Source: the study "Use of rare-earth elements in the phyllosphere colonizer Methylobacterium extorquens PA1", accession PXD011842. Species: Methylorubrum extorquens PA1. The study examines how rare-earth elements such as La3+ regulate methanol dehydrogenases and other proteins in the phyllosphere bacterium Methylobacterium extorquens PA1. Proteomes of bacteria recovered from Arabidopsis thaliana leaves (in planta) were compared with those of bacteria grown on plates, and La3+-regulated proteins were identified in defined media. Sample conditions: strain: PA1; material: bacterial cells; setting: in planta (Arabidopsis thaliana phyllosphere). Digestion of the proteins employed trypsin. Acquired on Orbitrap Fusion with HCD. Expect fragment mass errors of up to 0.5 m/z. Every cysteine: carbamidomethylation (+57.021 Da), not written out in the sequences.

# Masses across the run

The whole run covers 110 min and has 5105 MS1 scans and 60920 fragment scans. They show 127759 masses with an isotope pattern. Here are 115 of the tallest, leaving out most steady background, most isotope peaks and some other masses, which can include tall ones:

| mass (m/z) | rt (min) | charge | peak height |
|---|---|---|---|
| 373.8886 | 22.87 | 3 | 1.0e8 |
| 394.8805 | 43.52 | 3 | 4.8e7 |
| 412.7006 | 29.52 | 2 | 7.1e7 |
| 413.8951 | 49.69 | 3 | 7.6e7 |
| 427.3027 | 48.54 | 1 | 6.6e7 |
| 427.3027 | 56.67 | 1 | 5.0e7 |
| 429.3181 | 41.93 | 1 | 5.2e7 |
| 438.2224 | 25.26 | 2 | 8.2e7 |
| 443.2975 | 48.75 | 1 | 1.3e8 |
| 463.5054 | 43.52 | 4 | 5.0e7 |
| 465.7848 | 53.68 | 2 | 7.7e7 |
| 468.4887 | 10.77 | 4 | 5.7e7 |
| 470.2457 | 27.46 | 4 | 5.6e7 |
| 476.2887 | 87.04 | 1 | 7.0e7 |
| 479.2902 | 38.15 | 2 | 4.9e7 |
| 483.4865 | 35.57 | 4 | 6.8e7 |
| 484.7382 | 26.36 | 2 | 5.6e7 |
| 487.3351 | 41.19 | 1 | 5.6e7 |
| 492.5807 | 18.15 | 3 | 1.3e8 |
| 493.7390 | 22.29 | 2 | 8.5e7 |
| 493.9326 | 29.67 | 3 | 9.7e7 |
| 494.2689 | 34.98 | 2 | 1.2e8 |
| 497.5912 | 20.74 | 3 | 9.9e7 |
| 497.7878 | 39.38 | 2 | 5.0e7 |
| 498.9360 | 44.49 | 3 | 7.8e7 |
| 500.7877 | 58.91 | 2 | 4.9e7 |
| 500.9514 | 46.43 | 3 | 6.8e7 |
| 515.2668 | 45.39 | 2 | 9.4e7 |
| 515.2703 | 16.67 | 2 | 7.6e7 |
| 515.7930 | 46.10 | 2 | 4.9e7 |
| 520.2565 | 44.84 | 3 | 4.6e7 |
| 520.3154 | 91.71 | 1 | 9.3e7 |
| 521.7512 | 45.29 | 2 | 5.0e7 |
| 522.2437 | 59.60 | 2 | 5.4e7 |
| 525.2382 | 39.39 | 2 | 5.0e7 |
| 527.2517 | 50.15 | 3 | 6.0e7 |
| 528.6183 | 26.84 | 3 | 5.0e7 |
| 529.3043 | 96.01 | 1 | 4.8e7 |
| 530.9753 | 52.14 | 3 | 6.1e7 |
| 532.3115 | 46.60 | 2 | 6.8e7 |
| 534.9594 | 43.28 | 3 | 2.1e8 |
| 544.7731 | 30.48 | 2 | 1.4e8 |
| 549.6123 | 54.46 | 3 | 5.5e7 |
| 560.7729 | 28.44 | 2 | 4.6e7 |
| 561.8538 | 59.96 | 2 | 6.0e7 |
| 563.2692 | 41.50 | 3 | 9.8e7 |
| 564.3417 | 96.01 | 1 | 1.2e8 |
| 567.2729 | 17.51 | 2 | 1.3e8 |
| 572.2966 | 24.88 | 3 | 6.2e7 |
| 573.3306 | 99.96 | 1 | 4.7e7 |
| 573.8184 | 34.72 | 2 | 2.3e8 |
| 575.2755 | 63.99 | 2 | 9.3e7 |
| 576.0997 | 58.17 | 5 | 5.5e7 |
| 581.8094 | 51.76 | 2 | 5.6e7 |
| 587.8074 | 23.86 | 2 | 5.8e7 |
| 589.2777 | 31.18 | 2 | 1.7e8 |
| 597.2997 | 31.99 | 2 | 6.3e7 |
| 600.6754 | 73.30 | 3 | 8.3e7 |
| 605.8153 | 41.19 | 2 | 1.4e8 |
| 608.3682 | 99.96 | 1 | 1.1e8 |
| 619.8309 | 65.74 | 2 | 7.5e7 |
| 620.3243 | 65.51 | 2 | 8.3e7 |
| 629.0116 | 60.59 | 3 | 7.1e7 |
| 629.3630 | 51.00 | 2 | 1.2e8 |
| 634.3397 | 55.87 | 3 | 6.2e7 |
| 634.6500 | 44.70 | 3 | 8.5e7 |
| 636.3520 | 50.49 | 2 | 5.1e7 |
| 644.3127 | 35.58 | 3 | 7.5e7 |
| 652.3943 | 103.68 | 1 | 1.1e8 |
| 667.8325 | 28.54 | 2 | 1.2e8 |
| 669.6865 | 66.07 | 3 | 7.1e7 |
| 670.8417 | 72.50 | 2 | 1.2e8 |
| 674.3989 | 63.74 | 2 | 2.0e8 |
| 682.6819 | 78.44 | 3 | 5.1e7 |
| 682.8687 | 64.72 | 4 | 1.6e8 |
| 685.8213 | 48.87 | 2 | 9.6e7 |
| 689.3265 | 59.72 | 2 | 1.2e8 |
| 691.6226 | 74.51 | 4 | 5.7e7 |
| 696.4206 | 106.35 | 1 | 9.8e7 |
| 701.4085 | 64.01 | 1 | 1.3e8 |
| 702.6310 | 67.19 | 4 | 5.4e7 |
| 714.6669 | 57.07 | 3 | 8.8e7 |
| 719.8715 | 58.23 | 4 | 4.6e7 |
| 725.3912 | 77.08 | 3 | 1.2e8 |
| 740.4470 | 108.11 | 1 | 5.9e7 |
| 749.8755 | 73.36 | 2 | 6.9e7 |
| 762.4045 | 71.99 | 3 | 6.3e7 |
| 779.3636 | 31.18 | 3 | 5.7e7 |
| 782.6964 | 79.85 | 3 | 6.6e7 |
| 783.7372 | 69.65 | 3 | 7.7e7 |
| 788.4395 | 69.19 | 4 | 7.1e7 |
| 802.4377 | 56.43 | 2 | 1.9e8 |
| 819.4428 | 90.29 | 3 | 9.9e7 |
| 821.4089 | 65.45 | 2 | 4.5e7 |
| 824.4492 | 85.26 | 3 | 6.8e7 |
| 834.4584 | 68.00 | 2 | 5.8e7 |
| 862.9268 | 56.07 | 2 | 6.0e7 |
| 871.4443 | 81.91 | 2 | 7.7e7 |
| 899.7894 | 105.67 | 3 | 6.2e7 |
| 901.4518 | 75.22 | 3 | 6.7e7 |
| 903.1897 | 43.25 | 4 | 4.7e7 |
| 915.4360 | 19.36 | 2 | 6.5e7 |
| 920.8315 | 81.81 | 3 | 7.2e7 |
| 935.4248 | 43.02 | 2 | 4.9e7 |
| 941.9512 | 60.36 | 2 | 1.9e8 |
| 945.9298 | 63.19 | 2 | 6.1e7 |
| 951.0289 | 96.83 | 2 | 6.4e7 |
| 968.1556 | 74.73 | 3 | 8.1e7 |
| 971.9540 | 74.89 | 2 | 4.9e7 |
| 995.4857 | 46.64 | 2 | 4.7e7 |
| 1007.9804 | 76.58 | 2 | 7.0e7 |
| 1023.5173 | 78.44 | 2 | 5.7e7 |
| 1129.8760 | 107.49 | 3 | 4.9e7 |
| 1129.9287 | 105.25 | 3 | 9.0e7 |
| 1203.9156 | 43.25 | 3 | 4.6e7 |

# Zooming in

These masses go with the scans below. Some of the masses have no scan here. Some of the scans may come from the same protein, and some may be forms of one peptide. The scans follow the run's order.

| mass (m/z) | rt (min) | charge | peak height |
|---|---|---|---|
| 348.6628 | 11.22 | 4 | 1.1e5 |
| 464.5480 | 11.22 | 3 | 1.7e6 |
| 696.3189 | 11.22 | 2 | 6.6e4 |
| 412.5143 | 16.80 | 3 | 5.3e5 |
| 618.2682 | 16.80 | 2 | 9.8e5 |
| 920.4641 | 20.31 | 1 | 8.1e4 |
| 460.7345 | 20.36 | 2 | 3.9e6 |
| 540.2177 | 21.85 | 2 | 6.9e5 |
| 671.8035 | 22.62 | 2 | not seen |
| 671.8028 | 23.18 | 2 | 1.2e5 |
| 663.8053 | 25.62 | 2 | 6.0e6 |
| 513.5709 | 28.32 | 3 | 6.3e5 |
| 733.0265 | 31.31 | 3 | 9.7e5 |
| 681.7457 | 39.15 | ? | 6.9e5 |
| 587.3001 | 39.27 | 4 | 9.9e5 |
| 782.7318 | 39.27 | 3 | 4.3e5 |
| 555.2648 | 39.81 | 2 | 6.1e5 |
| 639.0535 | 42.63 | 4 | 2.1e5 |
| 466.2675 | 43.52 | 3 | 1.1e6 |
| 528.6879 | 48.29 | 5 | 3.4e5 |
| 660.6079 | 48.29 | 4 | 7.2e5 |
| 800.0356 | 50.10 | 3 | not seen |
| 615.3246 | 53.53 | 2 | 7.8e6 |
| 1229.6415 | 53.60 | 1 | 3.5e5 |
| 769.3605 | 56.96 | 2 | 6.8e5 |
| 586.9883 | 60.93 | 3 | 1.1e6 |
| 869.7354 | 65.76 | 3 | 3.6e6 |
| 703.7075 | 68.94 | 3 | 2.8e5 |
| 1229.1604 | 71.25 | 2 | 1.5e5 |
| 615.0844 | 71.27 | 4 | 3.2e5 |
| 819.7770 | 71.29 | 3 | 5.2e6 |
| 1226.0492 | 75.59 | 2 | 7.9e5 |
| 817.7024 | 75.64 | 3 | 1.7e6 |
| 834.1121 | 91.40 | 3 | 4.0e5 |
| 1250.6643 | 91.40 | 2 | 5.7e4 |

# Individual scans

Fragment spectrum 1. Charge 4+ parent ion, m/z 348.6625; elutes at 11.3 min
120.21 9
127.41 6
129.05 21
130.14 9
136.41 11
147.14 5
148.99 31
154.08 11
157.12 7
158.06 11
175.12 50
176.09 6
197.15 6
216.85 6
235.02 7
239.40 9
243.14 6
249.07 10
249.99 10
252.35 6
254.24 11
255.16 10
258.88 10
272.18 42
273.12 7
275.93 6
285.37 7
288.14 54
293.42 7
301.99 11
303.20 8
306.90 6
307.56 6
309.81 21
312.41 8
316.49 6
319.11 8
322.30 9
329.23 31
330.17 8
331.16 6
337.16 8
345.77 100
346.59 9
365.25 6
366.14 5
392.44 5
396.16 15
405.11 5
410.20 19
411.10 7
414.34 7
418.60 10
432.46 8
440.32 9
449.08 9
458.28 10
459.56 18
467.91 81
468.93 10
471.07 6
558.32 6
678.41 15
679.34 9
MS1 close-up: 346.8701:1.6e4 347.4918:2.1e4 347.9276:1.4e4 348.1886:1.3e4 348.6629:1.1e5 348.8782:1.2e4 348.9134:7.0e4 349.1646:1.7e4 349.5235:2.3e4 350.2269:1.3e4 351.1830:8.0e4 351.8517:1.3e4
What it could be:
* RRFDDEDEGPR (99%)
Identified fragments:
- b5²⁺, 345.77
- b7²⁺, 467.91
- b4²⁺, 288.14
- y1, 175.12
- y2, 272.18
- y3, 329.23
- a1, 129.05
- b6²⁺, 410.20
- y2-H2O, 254.24
- y1-NH3, 158.06
- y4, 458.28
- y4-H2O, 440.32
- imm(F), 120.21
- b4-NH3, 558.32

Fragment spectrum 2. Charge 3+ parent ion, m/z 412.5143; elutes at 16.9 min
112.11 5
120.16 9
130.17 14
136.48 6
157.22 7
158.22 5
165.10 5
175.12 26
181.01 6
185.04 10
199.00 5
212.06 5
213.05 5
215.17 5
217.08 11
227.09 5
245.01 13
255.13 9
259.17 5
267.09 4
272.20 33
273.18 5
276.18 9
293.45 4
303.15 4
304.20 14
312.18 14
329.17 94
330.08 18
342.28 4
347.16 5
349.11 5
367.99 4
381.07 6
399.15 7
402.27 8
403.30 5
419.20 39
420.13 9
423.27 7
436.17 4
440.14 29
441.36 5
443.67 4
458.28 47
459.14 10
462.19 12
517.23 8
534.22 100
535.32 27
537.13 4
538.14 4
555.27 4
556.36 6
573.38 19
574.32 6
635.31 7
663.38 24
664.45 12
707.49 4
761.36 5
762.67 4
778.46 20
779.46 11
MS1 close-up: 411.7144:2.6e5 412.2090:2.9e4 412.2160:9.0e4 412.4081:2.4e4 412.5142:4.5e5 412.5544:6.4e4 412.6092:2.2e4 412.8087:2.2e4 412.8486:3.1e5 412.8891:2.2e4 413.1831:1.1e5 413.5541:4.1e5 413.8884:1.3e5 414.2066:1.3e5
Against scan 1, the neutral mass is about 156.10 Da lighter. Recurring here: scan 1's y1, y2, y3 and y4.
What it could be:
* RFDDEDEGPR (99%)
Identified fragments:
- b4, 534.22
- y3, 329.17
- y4, 458.28
- b3, 419.20
- y2, 272.20
- b4 M+1, 535.32
- y1, 175.12
- b5, 663.38
- b6, 778.46
- y5, 573.38
- y3-NH3, 312.18
- b2, 304.20
- b5 M+1, 664.45
- b6 M+1, 779.46
- y4 M+1, 459.14
- y2-NH3, 255.13
- b3 M+1, 420.13
- imm(F), 120.16
- a2, 276.18
- b3-NH3, 402.27
- b4-NH3, 517.23
- y5 M+1, 574.32
- y5-H2O, 555.27

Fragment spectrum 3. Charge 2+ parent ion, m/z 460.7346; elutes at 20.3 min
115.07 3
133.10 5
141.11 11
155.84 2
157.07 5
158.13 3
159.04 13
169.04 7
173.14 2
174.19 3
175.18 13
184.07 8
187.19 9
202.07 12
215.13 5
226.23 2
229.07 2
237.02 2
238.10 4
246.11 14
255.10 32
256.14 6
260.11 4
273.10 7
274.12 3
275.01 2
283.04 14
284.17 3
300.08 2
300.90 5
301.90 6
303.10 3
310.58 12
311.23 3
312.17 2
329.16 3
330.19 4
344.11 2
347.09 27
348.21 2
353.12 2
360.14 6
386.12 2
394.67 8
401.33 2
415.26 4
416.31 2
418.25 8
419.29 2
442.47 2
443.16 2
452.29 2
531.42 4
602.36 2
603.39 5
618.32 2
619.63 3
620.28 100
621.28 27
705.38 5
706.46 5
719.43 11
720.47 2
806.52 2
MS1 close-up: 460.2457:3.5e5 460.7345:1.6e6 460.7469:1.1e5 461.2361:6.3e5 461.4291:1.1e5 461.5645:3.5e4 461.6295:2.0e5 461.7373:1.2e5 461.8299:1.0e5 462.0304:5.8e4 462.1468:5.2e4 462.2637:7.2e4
What it could be:
* GGSVCITAR (99%)
Identified fragments:
- y5, 620.28
- y3, 347.09
- y5 M+1, 621.28
- b4-H2O, 283.04
- y2, 246.11
- y1, 175.18
- y5²⁺, 310.58
- b3, 202.07
- y6, 719.43
- b3-H2O, 184.07
- a4, 273.10
- y6²⁺, 360.14
- y1-H2O, 157.07
- y3-NH3, 330.19
- y3-H2O, 329.16
- b2, 115.07
- a3, 174.19
- y2-NH3, 229.07
- y7, 806.52
- y6 M+1, 720.47

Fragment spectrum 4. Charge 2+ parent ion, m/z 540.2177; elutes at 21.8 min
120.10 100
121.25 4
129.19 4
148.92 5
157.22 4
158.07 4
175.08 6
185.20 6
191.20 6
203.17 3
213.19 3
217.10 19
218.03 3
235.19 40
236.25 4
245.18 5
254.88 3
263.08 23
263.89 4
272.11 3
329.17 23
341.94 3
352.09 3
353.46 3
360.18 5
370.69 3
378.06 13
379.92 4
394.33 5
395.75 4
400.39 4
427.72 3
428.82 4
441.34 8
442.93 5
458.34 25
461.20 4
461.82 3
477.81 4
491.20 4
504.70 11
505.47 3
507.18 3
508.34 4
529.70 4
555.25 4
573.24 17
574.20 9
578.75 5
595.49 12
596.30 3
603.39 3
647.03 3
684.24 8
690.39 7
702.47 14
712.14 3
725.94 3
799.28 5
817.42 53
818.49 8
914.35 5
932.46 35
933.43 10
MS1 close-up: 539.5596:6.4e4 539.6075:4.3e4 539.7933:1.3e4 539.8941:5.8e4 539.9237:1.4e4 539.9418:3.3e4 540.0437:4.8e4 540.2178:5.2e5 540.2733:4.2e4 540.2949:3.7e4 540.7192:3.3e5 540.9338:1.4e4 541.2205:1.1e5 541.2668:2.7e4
Against scan 2, this peptide measures about 156.10 Da lighter. Recurring here: that scan's y1, y2, y3, y4 and y5. Moved by the same mass: scan 2's b3 to 263.08 (b2 here), b4 to 378.06 (b3 here), b5 to 507.18 (b4 here).
What it could be:
* FDDEDEGPR (99%)
Identified fragments:
- y7, 817.42
- a2, 235.19
- y8, 932.46
- y4, 458.34
- b2, 263.08
- y3, 329.17
- y5, 573.24
- y6, 702.47
- b3, 378.06
- y8 M+1, 933.43
- y7 M+1, 818.49
- y6-H2O, 684.24
- y1, 175.08
- b3-H2O, 360.18
- y8-H2O, 914.35
- y7-H2O, 799.28
- y1-NH3, 158.07
- y5-H2O, 555.25
- y2, 272.11
- b4, 507.18

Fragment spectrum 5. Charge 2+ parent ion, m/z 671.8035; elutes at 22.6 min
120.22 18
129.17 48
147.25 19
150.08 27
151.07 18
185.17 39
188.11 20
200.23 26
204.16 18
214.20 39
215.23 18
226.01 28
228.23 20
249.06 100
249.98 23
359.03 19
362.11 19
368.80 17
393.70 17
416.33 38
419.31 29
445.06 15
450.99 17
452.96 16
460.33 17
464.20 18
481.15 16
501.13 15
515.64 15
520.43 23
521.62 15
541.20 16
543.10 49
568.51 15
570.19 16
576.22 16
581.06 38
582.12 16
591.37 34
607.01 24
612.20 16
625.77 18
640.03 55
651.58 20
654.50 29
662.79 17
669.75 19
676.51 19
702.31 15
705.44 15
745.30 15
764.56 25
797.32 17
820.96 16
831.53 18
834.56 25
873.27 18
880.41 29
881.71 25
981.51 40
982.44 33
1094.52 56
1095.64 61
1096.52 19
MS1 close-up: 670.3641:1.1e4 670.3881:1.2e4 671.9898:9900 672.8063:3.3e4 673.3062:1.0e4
What it could be:
* TM(+15.99)ITCEATSQGK (99%)
Identified fragments:
- b2, 249.06
- y10, 1094.52
- y1-H2O, 129.17
- y9, 981.51
- y6, 591.37
- y8, 880.41
- y4, 419.31
- y5, 520.43
- b3, 362.11
- y1, 147.25
- y2, 204.16
- p-H2O²⁺, 662.79

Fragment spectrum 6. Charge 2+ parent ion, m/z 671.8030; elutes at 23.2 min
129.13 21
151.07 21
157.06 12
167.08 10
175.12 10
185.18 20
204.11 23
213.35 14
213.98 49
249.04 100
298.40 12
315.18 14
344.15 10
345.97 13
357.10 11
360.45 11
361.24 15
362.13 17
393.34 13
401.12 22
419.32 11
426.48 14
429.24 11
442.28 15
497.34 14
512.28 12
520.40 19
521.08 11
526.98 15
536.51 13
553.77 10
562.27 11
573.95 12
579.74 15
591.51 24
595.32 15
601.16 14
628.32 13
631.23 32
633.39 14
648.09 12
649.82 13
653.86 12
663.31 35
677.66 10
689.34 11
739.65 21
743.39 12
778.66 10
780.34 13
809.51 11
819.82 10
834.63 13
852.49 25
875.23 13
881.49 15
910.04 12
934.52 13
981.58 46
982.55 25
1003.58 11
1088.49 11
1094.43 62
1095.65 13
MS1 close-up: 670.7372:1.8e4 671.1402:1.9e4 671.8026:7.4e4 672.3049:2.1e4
The same precursor as scan 5. The peaks in common include that scan's b2, b3, y2, y4, y5, y9 and y10.
What it could be:
* TM(+15.99)ITCEATSQGK (99%)
Identified fragments:
- b2, 249.04
- y10, 1094.43
- y9, 981.58
- y9 M+1, 982.55
- y2, 204.11
- y1-H2O, 129.13
- y5, 520.40
- b3, 362.13
- a5, 595.32
- y3-NH3, 315.18
- y4, 419.32
- b3-H2O, 344.15

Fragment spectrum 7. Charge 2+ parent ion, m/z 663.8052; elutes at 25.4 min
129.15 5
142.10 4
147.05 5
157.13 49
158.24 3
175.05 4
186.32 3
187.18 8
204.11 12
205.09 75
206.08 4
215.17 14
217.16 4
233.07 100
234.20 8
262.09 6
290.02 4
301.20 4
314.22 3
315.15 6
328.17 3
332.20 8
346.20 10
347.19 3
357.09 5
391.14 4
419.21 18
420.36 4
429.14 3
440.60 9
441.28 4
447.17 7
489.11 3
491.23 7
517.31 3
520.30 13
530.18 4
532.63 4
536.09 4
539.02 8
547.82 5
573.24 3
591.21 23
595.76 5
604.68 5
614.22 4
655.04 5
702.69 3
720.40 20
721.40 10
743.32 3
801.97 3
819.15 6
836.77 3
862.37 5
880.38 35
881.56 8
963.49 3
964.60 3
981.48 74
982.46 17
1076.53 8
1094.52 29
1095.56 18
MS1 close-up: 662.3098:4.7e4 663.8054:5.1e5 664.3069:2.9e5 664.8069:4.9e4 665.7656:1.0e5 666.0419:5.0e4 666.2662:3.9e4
Relative to scan 6, this peptide measures about 16.00 Da lighter. Recurring here: scan 6's y2, y4, y5, y9 and y10. Moved by the same mass: that scan's b2 to 233.07, b3 to 346.20.
What it could be:
* TMITCEATSQGK (99%)
Identified fragments:
- b2, 233.07
- a2, 205.09
- y9, 981.48
- y8, 880.38
- y10, 1094.52
- y6, 591.21
- y7, 720.40
- y4, 419.21
- y10 M+1, 1095.56
- y9 M+1, 982.46
- b2-H2O, 215.17
- y5, 520.30
- y2, 204.11
- b3, 346.20
- y7 M+1, 721.40
- y8²⁺, 440.60
- y2-NH3, 187.18
- y10-H2O²⁺, 539.02
- y8 M+1, 881.56
- y10-H2O, 1076.53
- y3, 332.20
- y9²⁺, 491.23
- b4, 447.17
- y3-NH3, 315.15
- y1, 147.05
- y1-H2O, 129.15
- y10²⁺, 547.82
- y8-H2O, 862.37
- y4 M+1, 420.36
- y9-H2O, 963.49
- y3-H2O, 314.22
- y6-H2O, 573.24
- b3-H2O, 328.17
- b4-H2O, 429.14

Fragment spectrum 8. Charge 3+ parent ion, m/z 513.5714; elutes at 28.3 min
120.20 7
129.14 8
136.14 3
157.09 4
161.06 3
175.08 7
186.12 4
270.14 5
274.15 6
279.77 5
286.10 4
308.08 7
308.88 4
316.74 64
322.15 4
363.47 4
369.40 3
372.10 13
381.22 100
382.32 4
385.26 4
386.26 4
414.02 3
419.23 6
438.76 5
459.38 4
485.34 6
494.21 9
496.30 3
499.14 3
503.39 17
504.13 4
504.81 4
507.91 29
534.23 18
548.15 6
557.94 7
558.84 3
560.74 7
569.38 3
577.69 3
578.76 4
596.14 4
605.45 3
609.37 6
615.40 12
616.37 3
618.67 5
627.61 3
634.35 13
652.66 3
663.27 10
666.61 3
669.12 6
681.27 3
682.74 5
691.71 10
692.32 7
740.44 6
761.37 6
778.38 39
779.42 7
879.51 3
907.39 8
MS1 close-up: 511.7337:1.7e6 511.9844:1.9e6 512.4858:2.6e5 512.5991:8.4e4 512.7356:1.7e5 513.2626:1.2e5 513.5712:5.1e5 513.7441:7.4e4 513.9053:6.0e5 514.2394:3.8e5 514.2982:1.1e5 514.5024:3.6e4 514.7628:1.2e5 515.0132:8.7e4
Compared with scan 2, this peptide measures about 303.17 Da heavier. The peaks in common include scan 2's b3, b4, b5, b6 and y1.
What it could be:
* RFDDEDEGPRFR (99%)
Identified fragments:
- y6²⁺, 381.22
- y5²⁺, 316.74
- b6, 778.38
- p-H2O³⁺, 507.91
- b4, 534.23
- y8²⁺, 503.39
- y5-NH3, 615.40
- y11²⁺, 691.71
- b5, 663.27
- y8-H2O²⁺, 494.21
- b7, 907.39
- a1, 129.14
- y1, 175.08
- b6 M+1, 779.42
- y9²⁺, 560.74
- b3, 419.23
- y7²⁺, 438.76
- y1-H2O, 157.09
- y2, 322.15
- y5-NH3 M+1, 616.37

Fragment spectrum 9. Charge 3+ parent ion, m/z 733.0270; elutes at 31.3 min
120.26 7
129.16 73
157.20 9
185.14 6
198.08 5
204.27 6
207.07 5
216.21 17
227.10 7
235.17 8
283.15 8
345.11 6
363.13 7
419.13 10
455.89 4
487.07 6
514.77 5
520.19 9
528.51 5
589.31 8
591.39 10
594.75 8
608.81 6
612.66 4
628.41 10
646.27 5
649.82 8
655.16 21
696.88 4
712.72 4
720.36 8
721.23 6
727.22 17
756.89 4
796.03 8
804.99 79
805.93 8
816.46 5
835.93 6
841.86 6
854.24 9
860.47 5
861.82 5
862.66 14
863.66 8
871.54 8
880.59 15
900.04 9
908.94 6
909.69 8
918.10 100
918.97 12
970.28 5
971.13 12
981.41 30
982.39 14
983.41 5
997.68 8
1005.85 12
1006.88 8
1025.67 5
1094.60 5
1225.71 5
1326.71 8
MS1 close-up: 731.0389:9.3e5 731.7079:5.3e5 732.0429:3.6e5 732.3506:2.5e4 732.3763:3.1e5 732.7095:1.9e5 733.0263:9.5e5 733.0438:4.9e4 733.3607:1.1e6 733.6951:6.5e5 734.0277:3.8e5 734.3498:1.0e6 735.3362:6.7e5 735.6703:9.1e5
Compared with scan 7, this peptide measures about 870.46 Da heavier. Recurring here: that scan's y2, y4, y5, y6, y7, y8, y9 and y10.
What it could be:
* FSKPEPGKTMITCEATSQGK (99%)
Identified fragments:
- y17²⁺, 918.10
- y15²⁺, 804.99
- y1-H2O, 129.16
- y9, 981.41
- y18³⁺ or y12-H2O²⁺, 655.16
- p-H2O³⁺, 727.22
- y8, 880.59
- y9 M+1, 982.39
- y6, 591.39
- y4, 419.13
- y5, 520.19
- y12, 1326.71
- b2, 235.17
- y7, 720.36
- b8, 871.54
- b18²⁺, 997.68
- b5, 589.31
- b3, 363.13
- b11²⁺, 608.81
- y2, 204.27
- a2, 207.07
- y10, 1094.60
- y19²⁺, 1025.67
- y11, 1225.71
- y16-H2O²⁺, 860.47

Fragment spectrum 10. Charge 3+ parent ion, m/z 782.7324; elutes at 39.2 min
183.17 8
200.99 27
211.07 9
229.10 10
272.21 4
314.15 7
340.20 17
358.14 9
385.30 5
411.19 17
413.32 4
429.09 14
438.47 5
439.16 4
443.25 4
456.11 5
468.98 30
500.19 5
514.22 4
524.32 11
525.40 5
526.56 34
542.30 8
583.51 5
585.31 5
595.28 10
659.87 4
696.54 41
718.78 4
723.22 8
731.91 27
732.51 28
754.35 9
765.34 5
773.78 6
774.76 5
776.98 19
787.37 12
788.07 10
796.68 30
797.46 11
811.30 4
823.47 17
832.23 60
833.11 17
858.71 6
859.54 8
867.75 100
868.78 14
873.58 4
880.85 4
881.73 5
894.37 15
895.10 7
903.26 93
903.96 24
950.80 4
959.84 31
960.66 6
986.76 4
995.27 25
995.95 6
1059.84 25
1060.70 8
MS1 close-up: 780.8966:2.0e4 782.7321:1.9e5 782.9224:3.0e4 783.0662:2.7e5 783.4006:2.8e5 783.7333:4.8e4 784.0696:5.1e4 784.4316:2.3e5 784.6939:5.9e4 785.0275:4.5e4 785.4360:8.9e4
What it could be:
* EVEALAAAEAPQDDTPRPGRPR (99%)
Identified fragments:
- y16²⁺, 867.75
- y17²⁺, 903.26
- y15²⁺, 832.23
- y12²⁺, 696.54
- y9²⁺ or b11²⁺, 526.56
- y18²⁺ or b19²⁺, 959.84
- y8²⁺, 468.98
- y14²⁺, 796.68
- a2, 200.99
- y13²⁺, 731.91
- y19²⁺, 995.27
- y20²⁺, 1059.84
- p-H2O³⁺, 776.98
- b4-H2O or y3-NH3, 411.19
- b3-H2O, 340.20
- b4, 429.09
- y14-H2O²⁺, 787.37
- b5-H2O, 524.32
- b2, 229.10
- b6-H2O, 595.28
- b2-H2O, 211.07
- b3, 358.14
- b5, 542.30
- b5-H2O M+1, 525.40
- y2, 272.21

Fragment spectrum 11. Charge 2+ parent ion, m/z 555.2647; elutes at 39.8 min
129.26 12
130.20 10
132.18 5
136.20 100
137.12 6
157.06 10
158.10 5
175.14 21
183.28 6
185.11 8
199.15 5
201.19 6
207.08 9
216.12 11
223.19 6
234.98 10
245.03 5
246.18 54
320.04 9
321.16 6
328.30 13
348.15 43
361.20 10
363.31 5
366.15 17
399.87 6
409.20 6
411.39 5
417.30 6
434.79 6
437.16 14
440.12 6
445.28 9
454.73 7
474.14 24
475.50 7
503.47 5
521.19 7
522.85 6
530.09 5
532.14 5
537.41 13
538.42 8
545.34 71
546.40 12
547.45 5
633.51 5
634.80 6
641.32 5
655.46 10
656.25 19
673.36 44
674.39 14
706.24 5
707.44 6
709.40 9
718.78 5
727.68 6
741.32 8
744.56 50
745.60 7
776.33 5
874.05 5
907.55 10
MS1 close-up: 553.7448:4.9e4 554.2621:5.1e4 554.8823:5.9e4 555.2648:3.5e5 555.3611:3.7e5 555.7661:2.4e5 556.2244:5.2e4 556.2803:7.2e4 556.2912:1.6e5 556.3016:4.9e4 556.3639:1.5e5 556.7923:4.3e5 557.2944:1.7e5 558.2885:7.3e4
What it could be:
* DSYAQALDAR (99%)
Identified fragments:
- imm(Y), 136.20
- y5, 545.34
- y2, 246.18
- y7, 744.56
- y6, 673.36
- b3-H2O, 348.15
- y4, 474.14
- y1 or a2, 175.14
- b3, 366.15
- y6 M+1, 674.39
- b4, 437.16
- y6-H2O²⁺, 328.30
- y3, 361.20
- y1-H2O, 157.06
- y8, 907.55
- y6-H2O, 655.46
- y8-H2O²⁺, 445.28
- b2-H2O, 185.11
- y7 M+1, 745.60
- a4, 409.20

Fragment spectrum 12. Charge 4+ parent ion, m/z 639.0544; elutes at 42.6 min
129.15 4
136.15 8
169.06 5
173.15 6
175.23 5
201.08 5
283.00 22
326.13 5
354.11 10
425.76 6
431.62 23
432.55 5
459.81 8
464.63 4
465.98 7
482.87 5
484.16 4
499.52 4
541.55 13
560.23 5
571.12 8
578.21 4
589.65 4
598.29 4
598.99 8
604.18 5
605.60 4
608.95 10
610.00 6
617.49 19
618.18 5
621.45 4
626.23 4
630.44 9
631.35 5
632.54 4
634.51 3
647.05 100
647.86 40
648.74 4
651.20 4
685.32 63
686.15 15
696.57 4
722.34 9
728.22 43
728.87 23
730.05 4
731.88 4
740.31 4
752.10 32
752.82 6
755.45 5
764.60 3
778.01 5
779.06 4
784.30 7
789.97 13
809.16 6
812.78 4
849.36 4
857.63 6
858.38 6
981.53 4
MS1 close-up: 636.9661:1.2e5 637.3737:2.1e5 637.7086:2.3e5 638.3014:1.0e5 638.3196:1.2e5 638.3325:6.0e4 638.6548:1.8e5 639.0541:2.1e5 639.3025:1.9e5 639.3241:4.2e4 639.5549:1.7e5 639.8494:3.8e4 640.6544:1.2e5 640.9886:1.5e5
What it could be:
* EGNAELNDRYVPNYGMTSGGPRR (98%)
Identified fragments:
- y12²⁺, 647.05
- y18³⁺, 685.32
- b7 or y19³⁺, 728.22
- y20³⁺, 752.10
- y12³⁺ or y8²⁺, 431.62
- b3-H2O, 283.00
- y21³⁺, 789.97
- y10²⁺, 541.55
- b4-H2O, 354.11
- y15³⁺, 571.12
- imm(Y), 136.15
- b2-H2O, 169.06
- y1, 175.23
- y14²⁺, 778.01
- b9-H2O, 981.53
- y13²⁺, 696.57
- b5-NH3, 484.16
- y11²⁺, 598.29

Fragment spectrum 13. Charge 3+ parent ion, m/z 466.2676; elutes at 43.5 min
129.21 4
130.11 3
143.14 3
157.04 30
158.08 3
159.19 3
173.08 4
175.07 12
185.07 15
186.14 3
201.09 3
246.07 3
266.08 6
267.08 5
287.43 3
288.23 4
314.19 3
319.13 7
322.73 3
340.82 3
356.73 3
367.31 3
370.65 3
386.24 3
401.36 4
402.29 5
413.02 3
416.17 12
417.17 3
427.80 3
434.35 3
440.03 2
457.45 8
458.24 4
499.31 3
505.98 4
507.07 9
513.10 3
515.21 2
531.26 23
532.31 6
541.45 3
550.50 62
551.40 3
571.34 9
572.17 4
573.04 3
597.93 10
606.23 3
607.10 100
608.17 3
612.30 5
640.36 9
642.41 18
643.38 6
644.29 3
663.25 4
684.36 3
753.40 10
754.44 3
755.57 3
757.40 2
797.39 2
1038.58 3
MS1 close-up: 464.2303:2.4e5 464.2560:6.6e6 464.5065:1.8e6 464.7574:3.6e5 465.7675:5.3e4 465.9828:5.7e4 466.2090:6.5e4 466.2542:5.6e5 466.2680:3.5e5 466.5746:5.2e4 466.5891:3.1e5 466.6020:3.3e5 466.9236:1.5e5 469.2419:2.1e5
What it could be:
* ALLSVRDPEAVAR (99%)
Identified fragments:
- y11²⁺, 607.10
- y10²⁺, 550.50
- a2 or y1-H2O, 157.04
- y6, 642.41
- b2, 185.07
- y4, 416.17
- y1, 175.07
- y11-H2O²⁺, 597.93
- y9²⁺, 507.07
- b6, 640.36
- y8²⁺, 457.45
- y6 M+1, 643.38
- y3²⁺, 173.08
- y4 M+1, 417.17
- y2, 246.07
- y7, 757.40

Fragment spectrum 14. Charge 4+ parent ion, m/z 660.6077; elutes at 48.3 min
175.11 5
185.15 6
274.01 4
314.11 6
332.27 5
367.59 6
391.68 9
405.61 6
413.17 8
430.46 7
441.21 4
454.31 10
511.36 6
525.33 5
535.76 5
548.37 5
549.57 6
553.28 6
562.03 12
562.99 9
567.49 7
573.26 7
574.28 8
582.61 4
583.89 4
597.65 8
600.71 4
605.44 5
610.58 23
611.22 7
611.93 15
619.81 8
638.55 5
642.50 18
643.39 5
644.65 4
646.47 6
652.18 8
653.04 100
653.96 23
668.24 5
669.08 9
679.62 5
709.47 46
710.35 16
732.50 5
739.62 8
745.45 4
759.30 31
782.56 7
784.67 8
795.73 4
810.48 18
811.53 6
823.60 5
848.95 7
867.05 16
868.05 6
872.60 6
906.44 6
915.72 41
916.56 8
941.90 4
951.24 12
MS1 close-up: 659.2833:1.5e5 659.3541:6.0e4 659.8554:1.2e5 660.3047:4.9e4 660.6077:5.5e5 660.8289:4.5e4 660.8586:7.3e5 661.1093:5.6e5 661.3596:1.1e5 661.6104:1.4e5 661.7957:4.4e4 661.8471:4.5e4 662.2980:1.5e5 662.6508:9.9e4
What it could be:
* KRPEMPAPSEVLPGRPNPLPTAER (99%)
Identified fragments:
- y12²⁺, 653.04
- y13²⁺, 709.47
- y17²⁺, 915.72
- y14²⁺, 759.30
- b5, 642.50
- b7, 810.48
- y16²⁺, 867.05
- b11²⁺, 611.93
- y18²⁺, 951.24
- b8²⁺, 454.31
- b6, 739.62
- b4, 511.36
- b7 M+1, 811.53
- y1, 175.11
- b5 M+1, 643.39

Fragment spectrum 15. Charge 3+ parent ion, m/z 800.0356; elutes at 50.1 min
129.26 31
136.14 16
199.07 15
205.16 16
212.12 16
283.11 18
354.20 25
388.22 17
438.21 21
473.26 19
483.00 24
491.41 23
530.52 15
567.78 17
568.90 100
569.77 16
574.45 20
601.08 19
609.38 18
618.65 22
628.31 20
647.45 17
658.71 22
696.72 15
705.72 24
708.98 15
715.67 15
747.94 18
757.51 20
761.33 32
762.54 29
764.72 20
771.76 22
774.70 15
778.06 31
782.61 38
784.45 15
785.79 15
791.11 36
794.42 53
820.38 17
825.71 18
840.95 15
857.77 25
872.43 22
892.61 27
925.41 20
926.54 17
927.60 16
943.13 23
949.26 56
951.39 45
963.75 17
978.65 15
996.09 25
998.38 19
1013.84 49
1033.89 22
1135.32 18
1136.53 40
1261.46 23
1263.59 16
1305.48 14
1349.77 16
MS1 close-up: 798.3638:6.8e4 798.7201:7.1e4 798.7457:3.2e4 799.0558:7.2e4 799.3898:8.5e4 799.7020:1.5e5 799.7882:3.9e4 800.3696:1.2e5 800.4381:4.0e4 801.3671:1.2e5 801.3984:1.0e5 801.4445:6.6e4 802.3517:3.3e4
What it could be:
* EGNAELNDRYVPNYGMTSGGPR via the M+1 peak (99%)
Identified fragments:
- y11²⁺, 568.90
- y17²⁺, 949.26
- y18²⁺, 1013.84
- y11, 1136.53
- y14²⁺, 778.06
- y16²⁺, 892.61
- b4-H2O, 354.20
- b11, 1261.46
- y12²⁺, 618.65
- y6, 574.45
- y9, 925.41
- y5, 473.26
- b3-H2O, 283.11
- imm(Y), 136.14

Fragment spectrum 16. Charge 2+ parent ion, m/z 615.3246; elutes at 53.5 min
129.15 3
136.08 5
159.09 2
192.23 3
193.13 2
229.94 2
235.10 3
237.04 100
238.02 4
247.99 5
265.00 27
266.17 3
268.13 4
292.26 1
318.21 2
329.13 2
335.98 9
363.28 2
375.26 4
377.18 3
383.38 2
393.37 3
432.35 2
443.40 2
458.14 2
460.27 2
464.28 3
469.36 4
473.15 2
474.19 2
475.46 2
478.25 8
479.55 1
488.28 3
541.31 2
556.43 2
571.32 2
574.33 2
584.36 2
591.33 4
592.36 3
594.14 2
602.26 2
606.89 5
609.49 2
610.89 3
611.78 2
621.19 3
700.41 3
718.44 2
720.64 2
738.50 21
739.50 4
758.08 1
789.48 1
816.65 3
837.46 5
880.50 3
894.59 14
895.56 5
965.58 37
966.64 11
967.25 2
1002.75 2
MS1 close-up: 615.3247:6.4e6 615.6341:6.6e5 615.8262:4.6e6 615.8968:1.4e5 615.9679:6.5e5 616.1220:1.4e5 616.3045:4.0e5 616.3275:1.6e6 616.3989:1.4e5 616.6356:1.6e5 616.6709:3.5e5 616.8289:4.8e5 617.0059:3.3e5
What it could be:
* TYAGVFITETK (99%)
Identified fragments:
- a2, 237.04
- y9, 965.58
- b2, 265.00
- y6, 738.50
- y8, 894.59
- y9 M+1, 966.64
- b3, 335.98
- y4, 478.25
- y7, 837.46
- imm(Y), 136.08
- y8 M+1, 895.56
- y6 M+1, 739.50
- b4-H2O, 375.26
- y5, 591.33
- y3, 377.18
- y1-H2O, 129.15
- b6-H2O, 621.19
- a5, 464.28

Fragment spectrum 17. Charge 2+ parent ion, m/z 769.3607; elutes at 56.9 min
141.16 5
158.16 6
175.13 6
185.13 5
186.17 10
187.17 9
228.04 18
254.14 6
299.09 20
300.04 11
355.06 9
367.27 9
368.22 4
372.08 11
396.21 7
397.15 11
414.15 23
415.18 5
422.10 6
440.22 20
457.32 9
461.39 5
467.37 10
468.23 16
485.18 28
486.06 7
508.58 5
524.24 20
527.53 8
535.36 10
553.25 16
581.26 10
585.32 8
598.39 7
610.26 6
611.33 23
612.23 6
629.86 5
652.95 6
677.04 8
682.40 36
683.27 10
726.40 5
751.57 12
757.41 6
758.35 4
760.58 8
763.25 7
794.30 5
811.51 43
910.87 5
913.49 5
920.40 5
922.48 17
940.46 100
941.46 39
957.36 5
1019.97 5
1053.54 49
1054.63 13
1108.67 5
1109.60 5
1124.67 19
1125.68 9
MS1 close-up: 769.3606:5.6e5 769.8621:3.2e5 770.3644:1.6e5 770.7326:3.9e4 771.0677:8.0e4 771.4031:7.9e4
What it could be:
* ADLNAIEEASGYER (99%)
Identified fragments:
- y8, 940.46
- y9, 1053.54
- y7, 811.51
- y8 M+1, 941.46
- y6, 682.40
- b5, 485.18
- b4, 414.15
- y5, 611.33
- y4, 524.24
- y10, 1124.67
- y8-H2O, 922.48
- b5-NH3, 468.23
- y9 M+1, 1054.63
- b4-NH3, 397.15
- y3 or b5-H2O, 467.37
- b6-NH3, 581.26
- y6 M+1, 683.27
- a5, 457.32
- y10 M+1, 1125.68
- p-H2O²⁺, 760.58
- y9²⁺, 527.53
- b4-H2O, 396.21
- b6, 598.39
- b5 M+1, 486.06
- y1, 175.13
- y5 M+1, 612.23
- y1-NH3, 158.16
- y7-NH3, 794.30
- b4 M+1, 415.18

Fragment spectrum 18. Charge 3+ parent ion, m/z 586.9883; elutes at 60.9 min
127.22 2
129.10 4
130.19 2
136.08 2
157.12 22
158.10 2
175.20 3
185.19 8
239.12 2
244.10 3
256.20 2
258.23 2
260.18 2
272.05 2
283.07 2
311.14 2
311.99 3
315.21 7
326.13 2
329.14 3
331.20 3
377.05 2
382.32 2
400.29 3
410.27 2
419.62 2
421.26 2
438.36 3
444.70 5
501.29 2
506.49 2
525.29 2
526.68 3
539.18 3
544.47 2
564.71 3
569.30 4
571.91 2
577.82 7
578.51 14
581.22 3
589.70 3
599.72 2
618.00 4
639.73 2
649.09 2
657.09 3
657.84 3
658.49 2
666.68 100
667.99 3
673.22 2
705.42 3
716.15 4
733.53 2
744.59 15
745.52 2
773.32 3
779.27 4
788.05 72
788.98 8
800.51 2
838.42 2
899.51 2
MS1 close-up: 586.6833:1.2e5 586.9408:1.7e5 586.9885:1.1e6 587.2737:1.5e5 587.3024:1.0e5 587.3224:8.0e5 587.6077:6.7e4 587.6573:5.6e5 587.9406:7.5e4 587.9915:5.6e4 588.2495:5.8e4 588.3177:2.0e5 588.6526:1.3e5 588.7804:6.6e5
What it could be:
* ALSGVPGTFEIVAGERR (99%)
Identified fragments:
- y12²⁺, 666.68
- y15²⁺, 788.05
- a2 or y1-H2O, 157.12
- y14²⁺, 744.59
- b2, 185.19
- y11²⁺, 618.00
- y13²⁺, 716.15
- y2, 331.20
- y1, 175.20
- b4, 329.14
- b6, 525.29
- y7, 800.51

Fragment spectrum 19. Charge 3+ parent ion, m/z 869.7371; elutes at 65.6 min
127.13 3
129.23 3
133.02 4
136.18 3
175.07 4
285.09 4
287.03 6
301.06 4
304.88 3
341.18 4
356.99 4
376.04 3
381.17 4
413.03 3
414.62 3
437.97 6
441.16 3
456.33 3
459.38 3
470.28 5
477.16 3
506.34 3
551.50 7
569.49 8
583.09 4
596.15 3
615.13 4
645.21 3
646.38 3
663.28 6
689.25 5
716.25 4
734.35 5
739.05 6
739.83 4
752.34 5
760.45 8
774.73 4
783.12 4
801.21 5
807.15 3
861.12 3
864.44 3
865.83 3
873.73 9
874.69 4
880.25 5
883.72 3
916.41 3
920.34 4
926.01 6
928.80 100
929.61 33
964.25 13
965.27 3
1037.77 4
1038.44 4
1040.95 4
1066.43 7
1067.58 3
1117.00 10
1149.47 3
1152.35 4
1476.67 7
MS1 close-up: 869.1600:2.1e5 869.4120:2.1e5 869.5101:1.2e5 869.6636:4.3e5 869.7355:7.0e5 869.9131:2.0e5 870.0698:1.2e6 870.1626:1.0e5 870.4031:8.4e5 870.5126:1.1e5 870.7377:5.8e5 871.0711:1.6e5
What it could be:
* GSCATGFAPPNAPCACDIPGFGVKR (99%)
Identified fragments:
- y17²⁺, 928.80
- y18²⁺, 964.25
- y21²⁺, 1117.00
- y8, 873.73
- y7, 760.45
- y13, 1476.67
- b3-H2O, 287.03
- b8-H2O, 734.35
- b8, 752.34
- y8 M+1, 874.69
- y1, 175.07
- y4, 459.38
- b2-H2O, 127.13
- b4, 376.04
- b5, 477.16

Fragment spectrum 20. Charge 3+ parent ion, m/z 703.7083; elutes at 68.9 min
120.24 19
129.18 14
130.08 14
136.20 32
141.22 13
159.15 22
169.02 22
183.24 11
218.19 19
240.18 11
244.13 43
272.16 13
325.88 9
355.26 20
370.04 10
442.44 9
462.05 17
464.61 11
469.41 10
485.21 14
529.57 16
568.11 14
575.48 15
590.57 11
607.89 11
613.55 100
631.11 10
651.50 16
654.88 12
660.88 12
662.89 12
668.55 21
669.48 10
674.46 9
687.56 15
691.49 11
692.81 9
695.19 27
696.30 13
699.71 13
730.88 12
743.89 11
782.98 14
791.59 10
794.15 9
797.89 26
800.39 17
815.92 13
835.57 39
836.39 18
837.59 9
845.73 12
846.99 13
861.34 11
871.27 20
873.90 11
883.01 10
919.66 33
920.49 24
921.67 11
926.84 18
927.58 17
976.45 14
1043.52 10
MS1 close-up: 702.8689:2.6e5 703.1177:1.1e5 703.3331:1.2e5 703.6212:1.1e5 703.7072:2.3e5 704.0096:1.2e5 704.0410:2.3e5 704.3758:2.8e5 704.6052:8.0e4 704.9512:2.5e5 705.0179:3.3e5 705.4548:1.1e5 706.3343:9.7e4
What it could be:
* TGLPAALDEAEPEKVAEAVAK (90%)
Identified fragments:
- y18³⁺, 613.55
- a3, 244.13
- y16²⁺, 835.57
- y18²⁺, 919.66
- b2, 159.15
- y17²⁺, 871.27
- y2, 218.19
- y9-NH3, 927.58
- y7, 687.56
- y1-H2O, 129.18
- y19²⁺, 976.45
- b3, 272.16

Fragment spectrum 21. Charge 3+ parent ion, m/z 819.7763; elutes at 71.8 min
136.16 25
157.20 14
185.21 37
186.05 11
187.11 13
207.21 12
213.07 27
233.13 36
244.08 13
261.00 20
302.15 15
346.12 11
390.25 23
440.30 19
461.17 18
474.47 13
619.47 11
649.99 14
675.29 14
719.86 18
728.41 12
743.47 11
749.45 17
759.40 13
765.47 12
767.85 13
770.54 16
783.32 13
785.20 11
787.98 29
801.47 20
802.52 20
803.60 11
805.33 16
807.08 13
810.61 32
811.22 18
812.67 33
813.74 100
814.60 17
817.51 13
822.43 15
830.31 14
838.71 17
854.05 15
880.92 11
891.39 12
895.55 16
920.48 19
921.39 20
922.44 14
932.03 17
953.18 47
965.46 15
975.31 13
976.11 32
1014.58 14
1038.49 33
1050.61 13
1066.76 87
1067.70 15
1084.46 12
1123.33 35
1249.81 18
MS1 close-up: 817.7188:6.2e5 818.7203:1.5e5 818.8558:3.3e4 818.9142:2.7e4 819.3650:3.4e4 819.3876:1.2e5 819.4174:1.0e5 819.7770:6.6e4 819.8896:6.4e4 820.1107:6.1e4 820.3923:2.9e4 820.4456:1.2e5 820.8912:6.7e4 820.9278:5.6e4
What it could be:
* LVIGGLDITQNCKEQLVNTVSR (90%)
Identified fragments:
- p-H2O³⁺, 813.74
- y19²⁺, 1066.76
- y16²⁺, 953.18
- a2, 185.21
- y20²⁺, 1123.33
- y18²⁺, 1038.49
- b2, 213.07
- b5, 440.30
- y14²⁺, 838.71
- y15²⁺, 895.55
- y6, 675.29
- y2-H2O, 244.08

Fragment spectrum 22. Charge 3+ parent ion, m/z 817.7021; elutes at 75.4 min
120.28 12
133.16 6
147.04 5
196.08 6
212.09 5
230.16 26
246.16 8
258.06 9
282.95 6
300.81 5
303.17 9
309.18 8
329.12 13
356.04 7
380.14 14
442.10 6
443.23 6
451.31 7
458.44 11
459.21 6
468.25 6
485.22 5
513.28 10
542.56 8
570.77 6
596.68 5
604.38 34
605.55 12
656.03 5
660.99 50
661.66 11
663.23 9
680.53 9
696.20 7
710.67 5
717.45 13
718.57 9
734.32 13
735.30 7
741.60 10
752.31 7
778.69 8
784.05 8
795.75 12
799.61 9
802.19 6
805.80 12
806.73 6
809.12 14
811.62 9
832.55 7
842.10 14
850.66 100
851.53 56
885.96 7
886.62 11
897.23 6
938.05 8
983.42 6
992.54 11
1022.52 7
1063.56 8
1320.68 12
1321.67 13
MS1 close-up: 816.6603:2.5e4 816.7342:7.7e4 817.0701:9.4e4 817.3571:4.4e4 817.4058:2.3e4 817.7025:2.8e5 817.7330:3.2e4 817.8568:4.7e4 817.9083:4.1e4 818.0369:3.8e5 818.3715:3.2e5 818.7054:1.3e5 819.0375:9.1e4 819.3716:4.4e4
Against scan 19, the neutral mass is about 156.11 Da lighter. Recurring here: that scan's b8. Moved by the same mass, divided by the ion's charge: scan 19's y4 to 303.17 (y3 here), y7 to 604.38 (y6 here), y8 to 717.45 (y7 here), y13 to 1320.68 (y12 here), y17²⁺ to 850.66 (y16²⁺ here).
What it could be:
* GSCATGFAPPNAPCACDIPGFGVK (99%)
Identified fragments:
- y16²⁺, 850.66
- y12²⁺, 660.99
- y6, 604.38
- b8-H2O, 734.32
- y7, 717.45
- y6 M+1, 605.55
- imm(F), 120.28
- y12, 1320.68
- y9, 992.54
- b7-H2O, 663.23
- y3, 303.17
- y10, 1063.56
- y2, 246.16
- b8, 752.31
- y8, 832.55
- b8-H2O M+1, 735.30
- y17²⁺, 885.96
- y1, 147.04

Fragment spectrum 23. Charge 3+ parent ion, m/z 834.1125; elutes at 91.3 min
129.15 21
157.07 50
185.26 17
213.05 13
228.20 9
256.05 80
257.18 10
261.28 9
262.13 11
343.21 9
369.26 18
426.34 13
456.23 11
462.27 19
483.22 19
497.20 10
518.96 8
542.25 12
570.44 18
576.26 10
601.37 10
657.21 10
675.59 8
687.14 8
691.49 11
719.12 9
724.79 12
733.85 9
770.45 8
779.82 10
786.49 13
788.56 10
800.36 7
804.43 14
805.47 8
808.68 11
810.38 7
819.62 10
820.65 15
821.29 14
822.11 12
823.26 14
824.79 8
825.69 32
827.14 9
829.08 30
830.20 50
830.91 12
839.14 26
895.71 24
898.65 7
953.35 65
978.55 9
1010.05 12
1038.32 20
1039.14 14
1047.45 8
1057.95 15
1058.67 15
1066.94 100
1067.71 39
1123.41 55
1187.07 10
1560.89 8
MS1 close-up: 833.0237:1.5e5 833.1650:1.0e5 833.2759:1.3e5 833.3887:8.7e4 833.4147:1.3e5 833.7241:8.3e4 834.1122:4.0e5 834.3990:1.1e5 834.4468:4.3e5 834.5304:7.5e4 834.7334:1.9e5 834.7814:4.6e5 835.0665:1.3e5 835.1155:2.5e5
Relative to scan 21, this peptide measures about 43.01 Da heavier. Recurring here: that scan's y14²⁺, y15²⁺, y16²⁺, y18²⁺, y19²⁺ and y20²⁺. Shifted by that mass: that scan's b2 to 256.05, b5 to 483.22.
What it could be:
* (+43.01)-LVIGGLDITQNCKEQLVNTVSR (90%)
Identified fragments:
- y19²⁺, 1066.94
- b2, 256.05
- y16²⁺, 953.35
- y20²⁺, 1123.41
- b1, 157.07
- y14²⁺, 839.14
- y15²⁺, 895.71
- y18²⁺, 1038.32
- b5, 483.22
- y4, 462.27
- b3, 369.26
- b3²⁺, 185.26
- b4, 426.34
- y12²⁺, 724.79
- y2, 262.13
- y13²⁺ or y7, 788.56
- y5, 576.26
- a2, 228.20
- y3-H2O, 343.21
- y7-H2O, 770.45
- y8-H2O, 898.65

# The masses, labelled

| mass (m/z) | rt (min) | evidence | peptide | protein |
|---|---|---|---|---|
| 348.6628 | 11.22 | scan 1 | RRFDDEDEGPR | Uncharacterized protein (A0AAX3WN23) |
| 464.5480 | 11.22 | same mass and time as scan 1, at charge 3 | RRFDDEDEGPR | Uncharacterized protein (A0AAX3WN23) |
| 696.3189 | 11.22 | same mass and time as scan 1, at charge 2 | RRFDDEDEGPR | Uncharacterized protein (A0AAX3WN23) |
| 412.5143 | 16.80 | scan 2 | RFDDEDEGPR | Uncharacterized protein (A0AAX3WN23) |
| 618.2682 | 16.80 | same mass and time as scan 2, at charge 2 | RFDDEDEGPR | Uncharacterized protein (A0AAX3WN23) |
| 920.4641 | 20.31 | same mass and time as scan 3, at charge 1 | GGSVCITAR | Uncharacterized protein (A0AAX3WN23) |
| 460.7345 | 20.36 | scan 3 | GGSVCITAR | Uncharacterized protein (A0AAX3WN23) |
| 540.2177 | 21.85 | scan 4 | FDDEDEGPR | Uncharacterized protein (A0AAX3WN23) |
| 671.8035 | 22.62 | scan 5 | TM(+15.99)ITCEATSQGK | Uncharacterized protein (A0A1S1NXN7) |
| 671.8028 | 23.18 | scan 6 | TM(+15.99)ITCEATSQGK | Uncharacterized protein (A0A1S1NXN7) |
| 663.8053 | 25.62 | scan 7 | TMITCEATSQGK | Uncharacterized protein (A0A1S1NXN7) |
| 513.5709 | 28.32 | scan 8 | RFDDEDEGPRFR | Uncharacterized protein (A0AAX3WN23) |
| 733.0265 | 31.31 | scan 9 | FSKPEPGKTMITCEATSQGK | Uncharacterized protein (A0A1S1NXN7) |
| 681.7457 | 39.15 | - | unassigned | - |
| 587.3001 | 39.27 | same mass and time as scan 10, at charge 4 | EVEALAAAEAPQDDTPRPGRPR | Chromosome partitioning protein ParB (A0A1S1P728) |
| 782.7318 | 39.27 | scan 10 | EVEALAAAEAPQDDTPRPGRPR | Chromosome partitioning protein ParB (A0A1S1P728) |
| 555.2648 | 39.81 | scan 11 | DSYAQALDAR | msrA |
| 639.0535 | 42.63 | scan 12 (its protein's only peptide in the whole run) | EGNAELNDRYVPNYGMTSGGPRR | Uncharacterized protein (A0AAX3WAX7) (rests on one peptide) |
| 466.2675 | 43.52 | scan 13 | ALLSVRDPEAVAR | Chromosome partitioning protein ParB (A0A1S1P728) |
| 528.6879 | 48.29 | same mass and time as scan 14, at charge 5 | KRPEMPAPSEVLPGRPNPLPTAER | msrA |
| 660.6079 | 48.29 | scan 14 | KRPEMPAPSEVLPGRPNPLPTAER | msrA |
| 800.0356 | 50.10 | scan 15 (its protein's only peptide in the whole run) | EGNAELNDRYVPNYGMTSGGPR via the M+1 peak | Uncharacterized protein (A0AAX3WAX7) (rests on one peptide) |
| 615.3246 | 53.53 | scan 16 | TYAGVFITETK | Uncharacterized protein (A0A1S1NXN7) |
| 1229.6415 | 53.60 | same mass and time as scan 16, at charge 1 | TYAGVFITETK | Uncharacterized protein (A0A1S1NXN7) |
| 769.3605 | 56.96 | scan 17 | ADLNAIEEASGYER | Chromosome partitioning protein ParB (A0A1S1P728) |
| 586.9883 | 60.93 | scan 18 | ALSGVPGTFEIVAGERR | Chromosome partitioning protein ParB (A0A1S1P728) |
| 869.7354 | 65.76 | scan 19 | GSCATGFAPPNAPCACDIPGFGVKR | Uncharacterized protein (A0AAX3WN23) |
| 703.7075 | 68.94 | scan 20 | TGLPAALDEAEPEKVAEAVAK | lipA |
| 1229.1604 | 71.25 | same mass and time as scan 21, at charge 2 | LVIGGLDITQNCKEQLVNTVSR | Uncharacterized protein (A0A1S1NXN7) |
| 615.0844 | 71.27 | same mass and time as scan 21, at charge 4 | LVIGGLDITQNCKEQLVNTVSR | Uncharacterized protein (A0A1S1NXN7) |
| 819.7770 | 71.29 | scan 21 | LVIGGLDITQNCKEQLVNTVSR | Uncharacterized protein (A0A1S1NXN7) |
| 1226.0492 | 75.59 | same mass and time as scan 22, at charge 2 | GSCATGFAPPNAPCACDIPGFGVK | Uncharacterized protein (A0AAX3WN23) |
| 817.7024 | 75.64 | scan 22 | GSCATGFAPPNAPCACDIPGFGVK | Uncharacterized protein (A0AAX3WN23) |
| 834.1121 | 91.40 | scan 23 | (+43.01)-LVIGGLDITQNCKEQLVNTVSR | Uncharacterized protein (A0A1S1NXN7) |
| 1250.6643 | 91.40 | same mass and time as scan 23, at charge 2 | (+43.01)-LVIGGLDITQNCKEQLVNTVSR | Uncharacterized protein (A0A1S1NXN7) |

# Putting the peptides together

- Scans 1, 2, 3, 4, 8, 19 and 22: 7 peptides of Uncharacterized protein (KEC54_11405, A0AAX3WN23, Methylorubrum extorquens). These scans cover residues 68-80 and 88-121 of its 126 residues.
- Scans 5, 6, 7, 9, 16, 21 and 23: 4 peptides of Uncharacterized protein (BK022_18665, A0A1S1NXN7, Methylorubrum extorquens). These scans cover residues 38-59 and 121-151 of its 175 residues.
- Scans 10, 13, 17 and 18: 4 peptides of Chromosome partitioning protein ParB (BK022_08090, A0A1S1P728, Methylorubrum extorquens). These scans cover residues 81-97, 133-146, 198-210 and 221-242 of its 298 residues.
- Scans 11 and 14: 2 peptides of Peptide methionine sulfoxide reductase MsrA (msrA, A0A1S1P4F3, Methylorubrum extorquens). These scans cover residues 6-29 and 158-167 of its 219 residues.
- Scans 12 and 15: 2 peptides of Uncharacterized protein (KEC54_19550, A0AAX3WAX7, Methylorubrum extorquens). These scans cover residues 71-93 of its 93 residues.